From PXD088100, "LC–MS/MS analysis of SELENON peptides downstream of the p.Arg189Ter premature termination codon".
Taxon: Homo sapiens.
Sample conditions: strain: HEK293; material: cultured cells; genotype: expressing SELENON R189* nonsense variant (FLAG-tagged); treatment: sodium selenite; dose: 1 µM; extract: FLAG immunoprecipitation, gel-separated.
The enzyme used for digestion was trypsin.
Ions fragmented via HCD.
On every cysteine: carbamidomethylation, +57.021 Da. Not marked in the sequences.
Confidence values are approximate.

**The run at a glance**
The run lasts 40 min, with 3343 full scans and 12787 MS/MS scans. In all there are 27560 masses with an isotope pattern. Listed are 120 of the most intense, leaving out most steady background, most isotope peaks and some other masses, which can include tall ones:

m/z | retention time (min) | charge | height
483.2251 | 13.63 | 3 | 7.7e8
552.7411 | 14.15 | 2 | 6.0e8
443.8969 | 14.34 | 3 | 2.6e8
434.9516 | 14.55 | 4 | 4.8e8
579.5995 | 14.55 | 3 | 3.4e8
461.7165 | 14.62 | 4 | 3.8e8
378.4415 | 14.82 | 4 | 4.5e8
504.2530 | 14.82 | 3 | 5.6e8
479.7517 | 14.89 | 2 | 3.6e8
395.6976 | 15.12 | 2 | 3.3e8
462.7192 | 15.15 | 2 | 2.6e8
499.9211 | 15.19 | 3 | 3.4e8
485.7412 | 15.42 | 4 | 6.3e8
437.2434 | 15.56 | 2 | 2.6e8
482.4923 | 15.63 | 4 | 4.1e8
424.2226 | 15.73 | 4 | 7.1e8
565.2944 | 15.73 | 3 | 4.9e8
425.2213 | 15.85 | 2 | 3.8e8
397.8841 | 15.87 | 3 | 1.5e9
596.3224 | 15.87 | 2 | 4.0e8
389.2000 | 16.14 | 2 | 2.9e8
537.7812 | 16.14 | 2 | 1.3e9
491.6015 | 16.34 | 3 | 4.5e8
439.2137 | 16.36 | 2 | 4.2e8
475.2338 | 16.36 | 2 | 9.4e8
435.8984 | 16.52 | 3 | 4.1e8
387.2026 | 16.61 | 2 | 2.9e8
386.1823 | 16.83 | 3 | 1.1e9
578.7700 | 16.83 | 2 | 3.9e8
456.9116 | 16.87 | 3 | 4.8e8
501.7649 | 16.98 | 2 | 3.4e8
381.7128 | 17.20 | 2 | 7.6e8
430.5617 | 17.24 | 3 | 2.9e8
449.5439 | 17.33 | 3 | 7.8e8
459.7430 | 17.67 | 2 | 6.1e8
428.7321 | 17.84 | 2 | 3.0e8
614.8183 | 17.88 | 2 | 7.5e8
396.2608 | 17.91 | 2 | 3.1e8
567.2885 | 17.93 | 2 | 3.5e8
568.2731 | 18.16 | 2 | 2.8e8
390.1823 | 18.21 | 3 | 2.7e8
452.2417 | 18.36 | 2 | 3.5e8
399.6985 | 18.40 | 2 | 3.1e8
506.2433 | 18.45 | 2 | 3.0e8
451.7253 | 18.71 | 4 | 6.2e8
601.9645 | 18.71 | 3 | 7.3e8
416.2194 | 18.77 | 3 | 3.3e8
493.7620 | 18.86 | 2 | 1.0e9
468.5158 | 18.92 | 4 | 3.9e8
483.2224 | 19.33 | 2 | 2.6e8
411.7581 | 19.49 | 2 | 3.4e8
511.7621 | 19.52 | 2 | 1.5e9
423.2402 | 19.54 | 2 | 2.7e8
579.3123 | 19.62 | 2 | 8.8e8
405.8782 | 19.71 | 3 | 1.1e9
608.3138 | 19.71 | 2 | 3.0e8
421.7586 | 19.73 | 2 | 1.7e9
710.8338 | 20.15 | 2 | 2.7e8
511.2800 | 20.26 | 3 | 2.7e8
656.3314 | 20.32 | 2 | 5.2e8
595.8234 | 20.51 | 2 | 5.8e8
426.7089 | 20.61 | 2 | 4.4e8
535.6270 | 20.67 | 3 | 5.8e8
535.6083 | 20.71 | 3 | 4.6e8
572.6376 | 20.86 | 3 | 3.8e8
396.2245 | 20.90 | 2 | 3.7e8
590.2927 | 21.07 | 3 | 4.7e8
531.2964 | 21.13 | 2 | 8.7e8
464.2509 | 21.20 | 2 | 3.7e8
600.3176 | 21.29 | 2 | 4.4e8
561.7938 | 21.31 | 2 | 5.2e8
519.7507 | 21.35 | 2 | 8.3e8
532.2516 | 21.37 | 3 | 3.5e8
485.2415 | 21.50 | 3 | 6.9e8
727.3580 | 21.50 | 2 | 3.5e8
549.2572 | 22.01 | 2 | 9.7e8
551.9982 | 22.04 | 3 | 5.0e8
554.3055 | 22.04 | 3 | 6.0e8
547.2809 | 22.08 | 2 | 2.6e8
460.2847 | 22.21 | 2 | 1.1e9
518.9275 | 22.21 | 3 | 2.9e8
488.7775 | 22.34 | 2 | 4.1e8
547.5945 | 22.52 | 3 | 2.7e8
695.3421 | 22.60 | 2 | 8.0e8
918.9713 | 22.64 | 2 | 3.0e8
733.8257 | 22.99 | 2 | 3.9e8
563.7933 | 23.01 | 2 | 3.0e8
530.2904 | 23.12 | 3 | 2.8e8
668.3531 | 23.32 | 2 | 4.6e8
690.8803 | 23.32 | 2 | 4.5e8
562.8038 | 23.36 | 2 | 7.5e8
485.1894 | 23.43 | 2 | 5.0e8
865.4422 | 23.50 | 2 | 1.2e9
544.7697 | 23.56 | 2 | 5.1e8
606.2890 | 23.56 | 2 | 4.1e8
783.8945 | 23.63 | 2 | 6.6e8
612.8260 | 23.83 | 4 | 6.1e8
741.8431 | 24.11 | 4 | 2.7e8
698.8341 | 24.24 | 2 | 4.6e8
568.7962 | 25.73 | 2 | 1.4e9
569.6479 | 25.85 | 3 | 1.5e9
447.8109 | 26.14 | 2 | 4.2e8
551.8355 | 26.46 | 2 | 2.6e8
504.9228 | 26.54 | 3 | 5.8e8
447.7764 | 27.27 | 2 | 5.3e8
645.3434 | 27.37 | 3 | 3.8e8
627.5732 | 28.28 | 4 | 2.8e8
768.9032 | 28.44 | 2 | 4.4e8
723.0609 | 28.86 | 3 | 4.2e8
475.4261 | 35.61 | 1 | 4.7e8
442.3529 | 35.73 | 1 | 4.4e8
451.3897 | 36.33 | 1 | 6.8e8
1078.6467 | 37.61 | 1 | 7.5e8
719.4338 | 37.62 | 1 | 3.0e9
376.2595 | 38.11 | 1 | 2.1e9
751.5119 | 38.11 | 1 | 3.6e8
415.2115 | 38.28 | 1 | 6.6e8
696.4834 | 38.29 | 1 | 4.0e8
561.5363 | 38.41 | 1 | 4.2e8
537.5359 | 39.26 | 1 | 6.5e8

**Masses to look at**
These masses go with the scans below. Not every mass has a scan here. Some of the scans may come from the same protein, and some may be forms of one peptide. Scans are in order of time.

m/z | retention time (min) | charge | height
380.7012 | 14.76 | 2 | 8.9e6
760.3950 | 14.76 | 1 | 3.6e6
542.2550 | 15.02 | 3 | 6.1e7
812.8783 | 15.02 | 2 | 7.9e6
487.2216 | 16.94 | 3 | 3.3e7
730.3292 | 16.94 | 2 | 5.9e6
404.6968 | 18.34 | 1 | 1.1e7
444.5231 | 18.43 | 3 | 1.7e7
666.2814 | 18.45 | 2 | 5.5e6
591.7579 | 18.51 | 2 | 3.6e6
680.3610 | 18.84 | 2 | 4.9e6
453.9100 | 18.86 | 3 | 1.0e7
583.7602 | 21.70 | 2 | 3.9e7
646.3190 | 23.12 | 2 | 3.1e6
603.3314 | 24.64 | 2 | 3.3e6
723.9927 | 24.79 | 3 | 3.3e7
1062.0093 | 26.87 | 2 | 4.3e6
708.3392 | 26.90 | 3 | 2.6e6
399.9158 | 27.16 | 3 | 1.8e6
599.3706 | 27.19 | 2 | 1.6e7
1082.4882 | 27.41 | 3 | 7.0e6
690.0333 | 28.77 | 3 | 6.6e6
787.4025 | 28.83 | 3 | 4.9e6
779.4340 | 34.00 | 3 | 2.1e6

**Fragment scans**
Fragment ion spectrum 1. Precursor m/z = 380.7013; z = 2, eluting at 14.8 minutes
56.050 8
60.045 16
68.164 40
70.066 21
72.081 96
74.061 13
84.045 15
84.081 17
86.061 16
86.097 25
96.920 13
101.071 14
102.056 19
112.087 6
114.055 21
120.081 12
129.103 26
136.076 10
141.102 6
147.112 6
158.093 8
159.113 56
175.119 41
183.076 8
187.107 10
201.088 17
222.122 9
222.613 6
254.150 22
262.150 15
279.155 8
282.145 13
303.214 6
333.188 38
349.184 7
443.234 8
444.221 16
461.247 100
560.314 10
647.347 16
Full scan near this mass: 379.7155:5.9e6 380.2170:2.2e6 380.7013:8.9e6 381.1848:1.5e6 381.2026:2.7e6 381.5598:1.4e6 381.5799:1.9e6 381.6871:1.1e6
Assigned peaks:
  175.119 y1
  262.150 y2
  333.188 y3
  461.247 y4
  560.314 y5
  647.347 y6
  114.055 b1
  201.088 b2
  158.093 y1-NH3
  443.234 y4-H2O
  444.221 y4-NH3
  222.122 y4-H2O^2
  222.613 y4-NH3^2
  183.076 b2-H2O
  282.145 b3-H2O
  86.061 a1
  159.113 int SV-CO
  187.107 int SV
  60.045 immonium S
  72.081 immonium V
  84.045 immonium Q-NH3
  101.071 immonium Q
  112.087 immonium R-NH3
Peptide: [Acetyl]-ASVQASR (confidence 99%)
Source protein: Interferon regulatory factor 2-binding protein 1 (IRF2BP1, Q8IU81)

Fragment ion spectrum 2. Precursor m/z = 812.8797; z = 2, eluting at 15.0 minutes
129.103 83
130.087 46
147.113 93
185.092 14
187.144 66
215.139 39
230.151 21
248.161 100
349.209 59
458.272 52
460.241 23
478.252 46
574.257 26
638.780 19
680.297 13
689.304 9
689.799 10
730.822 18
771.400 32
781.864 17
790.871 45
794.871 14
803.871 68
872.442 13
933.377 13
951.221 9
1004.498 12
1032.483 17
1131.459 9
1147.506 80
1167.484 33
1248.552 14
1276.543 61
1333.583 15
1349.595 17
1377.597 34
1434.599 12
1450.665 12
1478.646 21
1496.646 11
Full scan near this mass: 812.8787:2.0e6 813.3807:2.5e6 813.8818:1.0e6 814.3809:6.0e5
Assigned peaks:
  147.113 y1
  248.161 y2
  349.209 y3
  478.252 y4
  1167.484 y10
  215.139 b2
  458.272 b4
  771.400 b7
  872.442 b8
  1032.483 b9
  1147.506 b10
  574.257 b10^2
  1276.543 b11
  638.780 b11^2
  1377.597 b12
  689.304 b12^2
  1478.646 b13
  129.103 y1-H2O
  130.087 y1-NH3
  230.151 y2-H2O
  460.241 y4-H2O
  680.297 b12-H2O^2
  730.822 b13-H2O^2
  187.144 a2
  1248.552 a11
  1349.595 a12
  803.871 p-H2O^2
  185.092 int PS
Peptide: TLSRPSETCN[Deamidated]ETTK (confidence 99%)
Source protein: Peptidyl-prolyl cis-trans isomerase FKBP10 (FKBP10, Q96AY3)

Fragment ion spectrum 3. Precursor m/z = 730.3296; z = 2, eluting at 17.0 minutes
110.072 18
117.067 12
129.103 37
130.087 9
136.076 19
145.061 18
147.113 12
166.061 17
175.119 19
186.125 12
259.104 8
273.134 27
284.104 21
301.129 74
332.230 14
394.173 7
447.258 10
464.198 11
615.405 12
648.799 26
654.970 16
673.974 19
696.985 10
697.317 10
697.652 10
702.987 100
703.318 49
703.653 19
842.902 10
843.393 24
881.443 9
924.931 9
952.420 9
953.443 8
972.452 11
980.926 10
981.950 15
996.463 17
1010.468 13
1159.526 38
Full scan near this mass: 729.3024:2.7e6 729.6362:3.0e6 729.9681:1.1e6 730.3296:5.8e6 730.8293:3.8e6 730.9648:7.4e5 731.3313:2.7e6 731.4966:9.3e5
Assigned peaks:
  147.113 y1
  332.230 y3
  447.258 y4
  881.443 y8
  996.463 y9
  1159.526 y10
  648.799 y11^2
  301.129 b2
  464.198 b3
  129.103 y1-H2O
  130.087 y1-NH3
  273.134 a2
  110.072 immonium H
  136.076 immonium Y
Peptide: YHYN[Deamidated]GTFEDGKK (confidence 98%)
Source protein: Peptidyl-prolyl cis-trans isomerase FKBP10 (FKBP10, Q96AY3)

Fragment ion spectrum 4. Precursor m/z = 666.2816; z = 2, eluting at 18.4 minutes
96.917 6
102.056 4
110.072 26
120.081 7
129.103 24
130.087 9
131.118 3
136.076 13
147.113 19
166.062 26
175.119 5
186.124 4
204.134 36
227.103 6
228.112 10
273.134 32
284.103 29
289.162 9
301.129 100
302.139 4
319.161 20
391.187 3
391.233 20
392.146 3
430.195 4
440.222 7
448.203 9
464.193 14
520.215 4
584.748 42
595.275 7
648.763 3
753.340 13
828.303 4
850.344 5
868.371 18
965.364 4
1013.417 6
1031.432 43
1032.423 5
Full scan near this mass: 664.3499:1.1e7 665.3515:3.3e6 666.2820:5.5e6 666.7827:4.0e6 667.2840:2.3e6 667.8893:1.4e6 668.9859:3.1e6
Relative to scan 3, this peptide measures about 128.10 Da lighter. Shared peaks include scan 3's b2, b3 and y1. Shifted by that mass: scan 3's y3 to 204.134 (y2 here), y4 to 319.161 (y3 here), y8 to 753.340 (y7 here), y9 to 868.371 (y8 here), y10 to 1031.432 (y9 here).
Assigned peaks:
  147.113 y1
  204.134 y2
  319.161 y3
  448.203 y4
  595.275 y5
  753.340 y7
  868.371 y8
  1031.432 y9
  584.748 y10^2
  301.129 b2
  464.193 b3
  129.103 y1-H2O
  130.087 y1-NH3
  186.124 y2-H2O
  430.195 y4-H2O
  273.134 a2
  392.146 int FED
  102.056 immonium E
  110.072 immonium H
  120.081 immonium F
  136.076 immonium Y
Peptide: YHYN[Deamidated]GTFEDGK (confidence 99%)
Source protein: Peptidyl-prolyl cis-trans isomerase FKBP10 (FKBP10, Q96AY3)

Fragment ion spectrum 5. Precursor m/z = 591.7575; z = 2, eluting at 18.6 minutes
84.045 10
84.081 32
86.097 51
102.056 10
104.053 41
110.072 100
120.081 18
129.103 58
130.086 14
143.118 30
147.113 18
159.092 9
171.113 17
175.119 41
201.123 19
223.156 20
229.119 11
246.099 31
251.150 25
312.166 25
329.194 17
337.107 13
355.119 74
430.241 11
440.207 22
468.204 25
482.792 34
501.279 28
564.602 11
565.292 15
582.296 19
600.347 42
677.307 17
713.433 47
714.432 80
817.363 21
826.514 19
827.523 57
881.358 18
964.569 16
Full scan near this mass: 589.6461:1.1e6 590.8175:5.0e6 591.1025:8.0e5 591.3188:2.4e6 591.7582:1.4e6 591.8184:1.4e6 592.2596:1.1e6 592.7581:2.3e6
Assigned peaks:
  175.119 y1
  677.307 y5
  881.358 y7
  171.113 b2
  817.363 y7-CH4SO
  143.118 a2
  84.045 immonium E-H2O
  86.097 immonium L/I
  102.056 immonium E
  104.053 immonium M
Peptide: GLMGM[Oxidation]CVNER (confidence 90%)
Source protein: Peptidyl-prolyl cis-trans isomerase FKBP10 (FKBP10, Q96AY3)
Another precursor seems to contribute: GCHLLVATPGR, 2+, precursor 590.82. Ions: y3 329.194, b3 355.119, y4 430.241, b4 468.204, y5 501.279, y6 600.347, y7 713.433, y8 826.514

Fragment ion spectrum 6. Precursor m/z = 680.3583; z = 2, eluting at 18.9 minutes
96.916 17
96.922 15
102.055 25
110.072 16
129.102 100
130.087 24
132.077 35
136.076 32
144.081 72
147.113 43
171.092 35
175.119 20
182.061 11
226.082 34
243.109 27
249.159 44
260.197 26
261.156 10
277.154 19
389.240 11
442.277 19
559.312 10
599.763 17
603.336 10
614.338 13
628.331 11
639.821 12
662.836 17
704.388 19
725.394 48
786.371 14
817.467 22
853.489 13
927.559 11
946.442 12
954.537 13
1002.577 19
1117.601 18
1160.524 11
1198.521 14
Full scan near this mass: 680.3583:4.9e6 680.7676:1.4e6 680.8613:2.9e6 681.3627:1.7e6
Assigned peaks:
  147.113 y1
  260.197 y2
  389.240 y3
  603.336 y5
  704.388 y6
  817.467 y7
  1002.577 y9
  1117.601 y10
  559.312 y10^2
  243.109 b2
  129.102 y1-H2O
  130.087 y1-NH3
  927.559 y8-H2O
  614.338 y11-H2O^2
  226.082 b2-NH3
  102.055 immonium E
Peptide: NQDGKITVDELK (confidence 99%)
Source protein: Peptidyl-prolyl cis-trans isomerase FKBP10 (FKBP10, Q96AY3)

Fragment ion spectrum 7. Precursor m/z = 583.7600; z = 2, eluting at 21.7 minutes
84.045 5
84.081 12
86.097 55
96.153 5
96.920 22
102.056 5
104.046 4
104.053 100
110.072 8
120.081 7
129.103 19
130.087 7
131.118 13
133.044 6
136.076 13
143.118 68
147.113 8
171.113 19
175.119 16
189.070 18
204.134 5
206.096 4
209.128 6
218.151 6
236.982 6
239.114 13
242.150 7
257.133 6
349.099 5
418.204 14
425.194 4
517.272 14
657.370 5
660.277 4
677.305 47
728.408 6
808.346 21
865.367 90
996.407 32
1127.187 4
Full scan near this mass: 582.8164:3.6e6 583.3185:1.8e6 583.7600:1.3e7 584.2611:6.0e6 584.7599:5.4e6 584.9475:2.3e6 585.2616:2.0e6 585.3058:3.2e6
Against scan 5, the neutral mass is about 16.00 Da lighter. Shared peaks include that scan's b2, y1 and y5. Shifted by that mass: scan 5's y7 to 865.367.
Assigned peaks:
  175.119 y1
  418.204 y3
  517.272 y4
  677.305 y5
  808.346 y6
  865.367 y7
  996.407 y8
  171.113 b2
  660.277 y5-NH3
  143.118 a2
  189.070 int MG
  349.099 int GMC
  84.045 immonium E-H2O
  86.097 immonium L/I
  102.056 immonium E
  104.053 immonium M
  133.044 immonium C(cam)
Peptide: GLMGMCVNER (confidence 99%)
Source protein: Peptidyl-prolyl cis-trans isomerase FKBP10 (FKBP10, Q96AY3)

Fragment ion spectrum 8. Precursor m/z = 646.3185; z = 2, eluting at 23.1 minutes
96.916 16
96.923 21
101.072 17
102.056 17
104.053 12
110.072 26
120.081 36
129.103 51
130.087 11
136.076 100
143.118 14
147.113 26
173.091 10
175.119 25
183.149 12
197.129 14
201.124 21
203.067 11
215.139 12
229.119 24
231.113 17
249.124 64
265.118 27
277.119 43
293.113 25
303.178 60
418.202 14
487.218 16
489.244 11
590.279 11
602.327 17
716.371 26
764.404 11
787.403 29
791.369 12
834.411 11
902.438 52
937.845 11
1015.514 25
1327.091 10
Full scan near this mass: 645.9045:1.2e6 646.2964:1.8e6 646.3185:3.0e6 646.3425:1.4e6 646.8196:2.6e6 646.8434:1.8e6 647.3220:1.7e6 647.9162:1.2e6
Assigned peaks: none made
Peptide: none found

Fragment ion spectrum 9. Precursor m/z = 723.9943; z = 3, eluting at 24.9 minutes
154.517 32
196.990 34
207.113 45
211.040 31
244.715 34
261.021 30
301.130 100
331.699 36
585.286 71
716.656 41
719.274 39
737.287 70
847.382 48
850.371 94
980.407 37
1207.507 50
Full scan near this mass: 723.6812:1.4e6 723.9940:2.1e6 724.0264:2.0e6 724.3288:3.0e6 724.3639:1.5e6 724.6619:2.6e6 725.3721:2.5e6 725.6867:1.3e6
Assigned peaks:
  585.286 y5
  847.382 y7
  1207.507 y11
  301.130 b2
  737.287 b6
  850.371 b7
  719.274 b6-H2O
Peptide: YHYN[Deamidated]GTLLDGTSFDTSYSK (confidence 80%)
Source protein: Peptidyl-prolyl cis-trans isomerase FKBP10 (FKBP10, Q96AY3), if the peptide is right

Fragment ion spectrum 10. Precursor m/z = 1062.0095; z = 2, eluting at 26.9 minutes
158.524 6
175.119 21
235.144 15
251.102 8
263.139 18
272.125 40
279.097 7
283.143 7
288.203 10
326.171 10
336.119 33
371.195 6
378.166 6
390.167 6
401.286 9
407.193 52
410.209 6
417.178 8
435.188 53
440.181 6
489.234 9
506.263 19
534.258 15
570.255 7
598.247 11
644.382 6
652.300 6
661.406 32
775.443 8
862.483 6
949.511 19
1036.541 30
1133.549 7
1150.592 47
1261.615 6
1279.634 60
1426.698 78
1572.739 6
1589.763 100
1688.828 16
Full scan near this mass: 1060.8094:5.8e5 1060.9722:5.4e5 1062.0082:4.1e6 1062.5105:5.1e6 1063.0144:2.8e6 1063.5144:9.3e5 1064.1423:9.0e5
Assigned peaks:
  175.119 y1
  288.203 y2
  401.286 y3
  661.406 y5
  775.443 y6
  862.483 y7
  949.511 y8
  1036.541 y9
  1150.592 y10
  1279.634 y11
  1426.698 y12
  1589.763 y13
  1688.828 y14
  272.125 b3
  435.188 b4
  534.258 b5
  644.382 y5-NH3
  1133.549 y10-NH3
  1261.615 y11-H2O
  1572.739 y13-NH3
  417.178 b4-H2O
  407.193 a4
  506.263 a5
  235.144 int YV-CO
  251.102 int DY-CO
  263.139 int YV
  279.097 int DY
  336.119 int GDY
  378.166 int DYV
  410.209 int VYF
  440.181 int YFE
Peptide: VGDYVYFENSSSNPYLIR (confidence 99%)
Source protein: Metastasis-associated protein MTA1 (MTA1, Q13330) (or a close relative)

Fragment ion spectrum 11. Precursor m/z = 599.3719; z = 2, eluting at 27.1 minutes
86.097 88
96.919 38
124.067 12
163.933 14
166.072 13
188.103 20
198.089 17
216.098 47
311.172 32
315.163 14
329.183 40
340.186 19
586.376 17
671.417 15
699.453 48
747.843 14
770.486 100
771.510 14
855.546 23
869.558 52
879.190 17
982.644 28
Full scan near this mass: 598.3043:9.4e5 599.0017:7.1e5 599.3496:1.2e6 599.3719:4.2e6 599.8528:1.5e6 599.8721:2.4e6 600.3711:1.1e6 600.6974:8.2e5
Assigned peaks:
  699.453 y7
  770.486 y8
  869.558 y9
  982.644 y10
  216.098 b2
  329.183 b3
  198.089 b2-H2O
  311.172 b3-H2O
  188.103 a2
  86.097 immonium L/I
Peptide: NTLVAIVVGVGR (confidence 90%)
Source protein: Peptidyl-prolyl cis-trans isomerase FKBP10 (FKBP10, Q96AY3)

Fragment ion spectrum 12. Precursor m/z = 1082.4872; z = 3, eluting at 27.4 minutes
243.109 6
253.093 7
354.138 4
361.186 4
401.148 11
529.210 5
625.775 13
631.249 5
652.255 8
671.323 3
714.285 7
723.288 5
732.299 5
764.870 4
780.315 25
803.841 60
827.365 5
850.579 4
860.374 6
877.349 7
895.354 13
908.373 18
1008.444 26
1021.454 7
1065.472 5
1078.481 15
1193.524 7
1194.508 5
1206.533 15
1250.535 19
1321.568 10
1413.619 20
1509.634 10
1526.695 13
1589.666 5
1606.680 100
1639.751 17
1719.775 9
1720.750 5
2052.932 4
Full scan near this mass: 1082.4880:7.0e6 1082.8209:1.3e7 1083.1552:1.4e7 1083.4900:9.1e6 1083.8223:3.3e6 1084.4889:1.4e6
Assigned peaks:
  361.186 y3
  652.255 y5
  723.288 y6
  780.315 y7
  908.373 y8
  1021.454 y9
  1078.481 y10
  1206.533 y11
  1321.568 y12
  1509.634 y14
  1606.680 y15
  803.841 y15^2
  1719.775 y16
  860.374 y16^2
  2052.932 y19
  253.093 b2
  354.138 b3
  631.249 b5
  732.299 b6
  895.354 b7
  1008.444 b8
  1065.472 b9
  1193.524 b10
  1250.535 b11
  625.775 b11^2
  1413.619 b12
  1526.695 b13
  1639.751 b14
  1589.666 y15-NH3
  714.285 b6-H2O
  877.349 b7-H2O
  243.109 int GQG
  401.148 int PGMD
  529.210 int PGMDQ
Peptide: N[Deamidated]HTYNTYIGQGYIIPGMDQGLQGACMGER (confidence 98%)
Source protein: Peptidyl-prolyl cis-trans isomerase FKBP10 (FKBP10, Q96AY3)

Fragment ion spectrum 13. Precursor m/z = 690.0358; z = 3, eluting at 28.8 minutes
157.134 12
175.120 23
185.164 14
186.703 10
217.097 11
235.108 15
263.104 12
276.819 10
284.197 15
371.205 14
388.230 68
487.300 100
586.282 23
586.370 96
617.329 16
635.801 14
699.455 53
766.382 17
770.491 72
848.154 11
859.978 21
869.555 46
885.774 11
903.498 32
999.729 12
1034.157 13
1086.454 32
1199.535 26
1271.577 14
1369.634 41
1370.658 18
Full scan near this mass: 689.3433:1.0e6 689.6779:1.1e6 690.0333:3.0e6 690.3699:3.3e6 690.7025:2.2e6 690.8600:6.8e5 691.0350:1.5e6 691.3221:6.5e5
Compared with scan 11, the neutral mass is about 870.36 Da heavier. Recurring here: that scan's y7, y8 and y9. Shifted by that mass: that scan's b2 to 1086.454 (b9 here), b3 to 1199.535 (b10 here).
Assigned peaks:
  175.120 y1
  388.230 y4
  487.300 y5
  586.370 y6
  699.455 y7
  770.491 y8
  869.555 y9
  859.978 y16^2
  903.498 y17^2
  263.104 b2
  1086.454 b9
  1199.535 b10
  1369.634 b12
  371.205 y4-NH3
  235.108 a2
  284.197 int LVA
Peptide: FDSSYDRNTLVAIVVGVGR (confidence 99%)
Source protein: Peptidyl-prolyl cis-trans isomerase FKBP10 (FKBP10, Q96AY3)

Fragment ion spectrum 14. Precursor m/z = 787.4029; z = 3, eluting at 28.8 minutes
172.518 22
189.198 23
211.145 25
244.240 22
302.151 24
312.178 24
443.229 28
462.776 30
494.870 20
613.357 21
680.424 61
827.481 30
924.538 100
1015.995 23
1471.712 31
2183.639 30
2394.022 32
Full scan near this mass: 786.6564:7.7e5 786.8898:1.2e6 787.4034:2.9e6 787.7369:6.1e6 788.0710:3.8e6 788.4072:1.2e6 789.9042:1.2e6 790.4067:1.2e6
Assigned peaks: none made
Peptide: unassigned

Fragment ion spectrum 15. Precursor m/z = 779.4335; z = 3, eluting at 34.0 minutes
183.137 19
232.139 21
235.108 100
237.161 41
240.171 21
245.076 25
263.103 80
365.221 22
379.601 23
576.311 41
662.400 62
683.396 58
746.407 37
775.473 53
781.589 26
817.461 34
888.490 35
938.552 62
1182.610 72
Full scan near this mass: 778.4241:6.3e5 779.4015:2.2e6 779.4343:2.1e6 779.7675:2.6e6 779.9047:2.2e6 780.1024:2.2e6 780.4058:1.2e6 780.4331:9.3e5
Assigned peaks:
  576.311 y6
  817.461 y9
  888.490 y10
  683.396 y15^2
  365.221 int PPGL
Peptide: ALLGSMPGLMPPGLLAAAVSGLGSR (confidence 60%)
Source protein: Interferon regulatory factor 2-binding protein 1 (IRF2BP1, Q8IU81), if the peptide is right

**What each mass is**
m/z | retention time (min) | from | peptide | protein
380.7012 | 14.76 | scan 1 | [Acetyl]-ASVQASR | IRF2BP1
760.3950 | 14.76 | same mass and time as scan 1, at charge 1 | [Acetyl]-ASVQASR | IRF2BP1
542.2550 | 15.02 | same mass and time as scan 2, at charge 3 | TLSRPSETCN[Deamidated]ETTK | FKBP10
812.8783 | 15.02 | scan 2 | TLSRPSETCN[Deamidated]ETTK | FKBP10
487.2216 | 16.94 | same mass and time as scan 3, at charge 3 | YHYN[Deamidated]GTFEDGKK | FKBP10
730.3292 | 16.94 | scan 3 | YHYN[Deamidated]GTFEDGKK | FKBP10
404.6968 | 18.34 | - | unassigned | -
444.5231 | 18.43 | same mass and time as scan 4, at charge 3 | YHYN[Deamidated]GTFEDGK | FKBP10
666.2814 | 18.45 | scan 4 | YHYN[Deamidated]GTFEDGK | FKBP10
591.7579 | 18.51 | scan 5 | GLMGM[Oxidation]CVNER | FKBP10
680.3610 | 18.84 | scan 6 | NQDGKITVDELK | FKBP10
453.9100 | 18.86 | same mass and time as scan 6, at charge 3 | NQDGKITVDELK | FKBP10
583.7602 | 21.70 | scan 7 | GLMGMCVNER | FKBP10
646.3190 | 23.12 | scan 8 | unassigned | -
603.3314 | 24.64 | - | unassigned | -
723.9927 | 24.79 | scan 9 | YHYN[Deamidated]GTLLDGTSFDTSYSK (uncertain) | FKBP10, if the peptide is right
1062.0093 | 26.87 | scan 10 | VGDYVYFENSSSNPYLIR | MTA1 (or a close relative)
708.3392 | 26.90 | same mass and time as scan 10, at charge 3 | VGDYVYFENSSSNPYLIR | MTA1 (or a close relative)
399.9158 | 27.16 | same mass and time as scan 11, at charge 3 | NTLVAIVVGVGR | FKBP10
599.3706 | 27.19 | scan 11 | NTLVAIVVGVGR | FKBP10
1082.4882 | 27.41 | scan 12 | N[Deamidated]HTYNTYIGQGYIIPGMDQGLQGACMGER | FKBP10
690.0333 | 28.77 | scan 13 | FDSSYDRNTLVAIVVGVGR | FKBP10
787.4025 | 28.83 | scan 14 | unassigned | -
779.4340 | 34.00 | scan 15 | ALLGSMPGLMPPGLLAAAVSGLGSR (uncertain) | IRF2BP1, if the peptide is right

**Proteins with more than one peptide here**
- Scans 2, 3, 4, 5, 6, 7, 11, 12 and 13: 8 peptides of Peptidyl-prolyl cis-trans isomerase FKBP10 (FKBP10, Q96AY3). These scans cover residues 67-97, 105-114, 310-338, 384-397 and 557-568 of its 582 residues. Scan 9 may belong here too.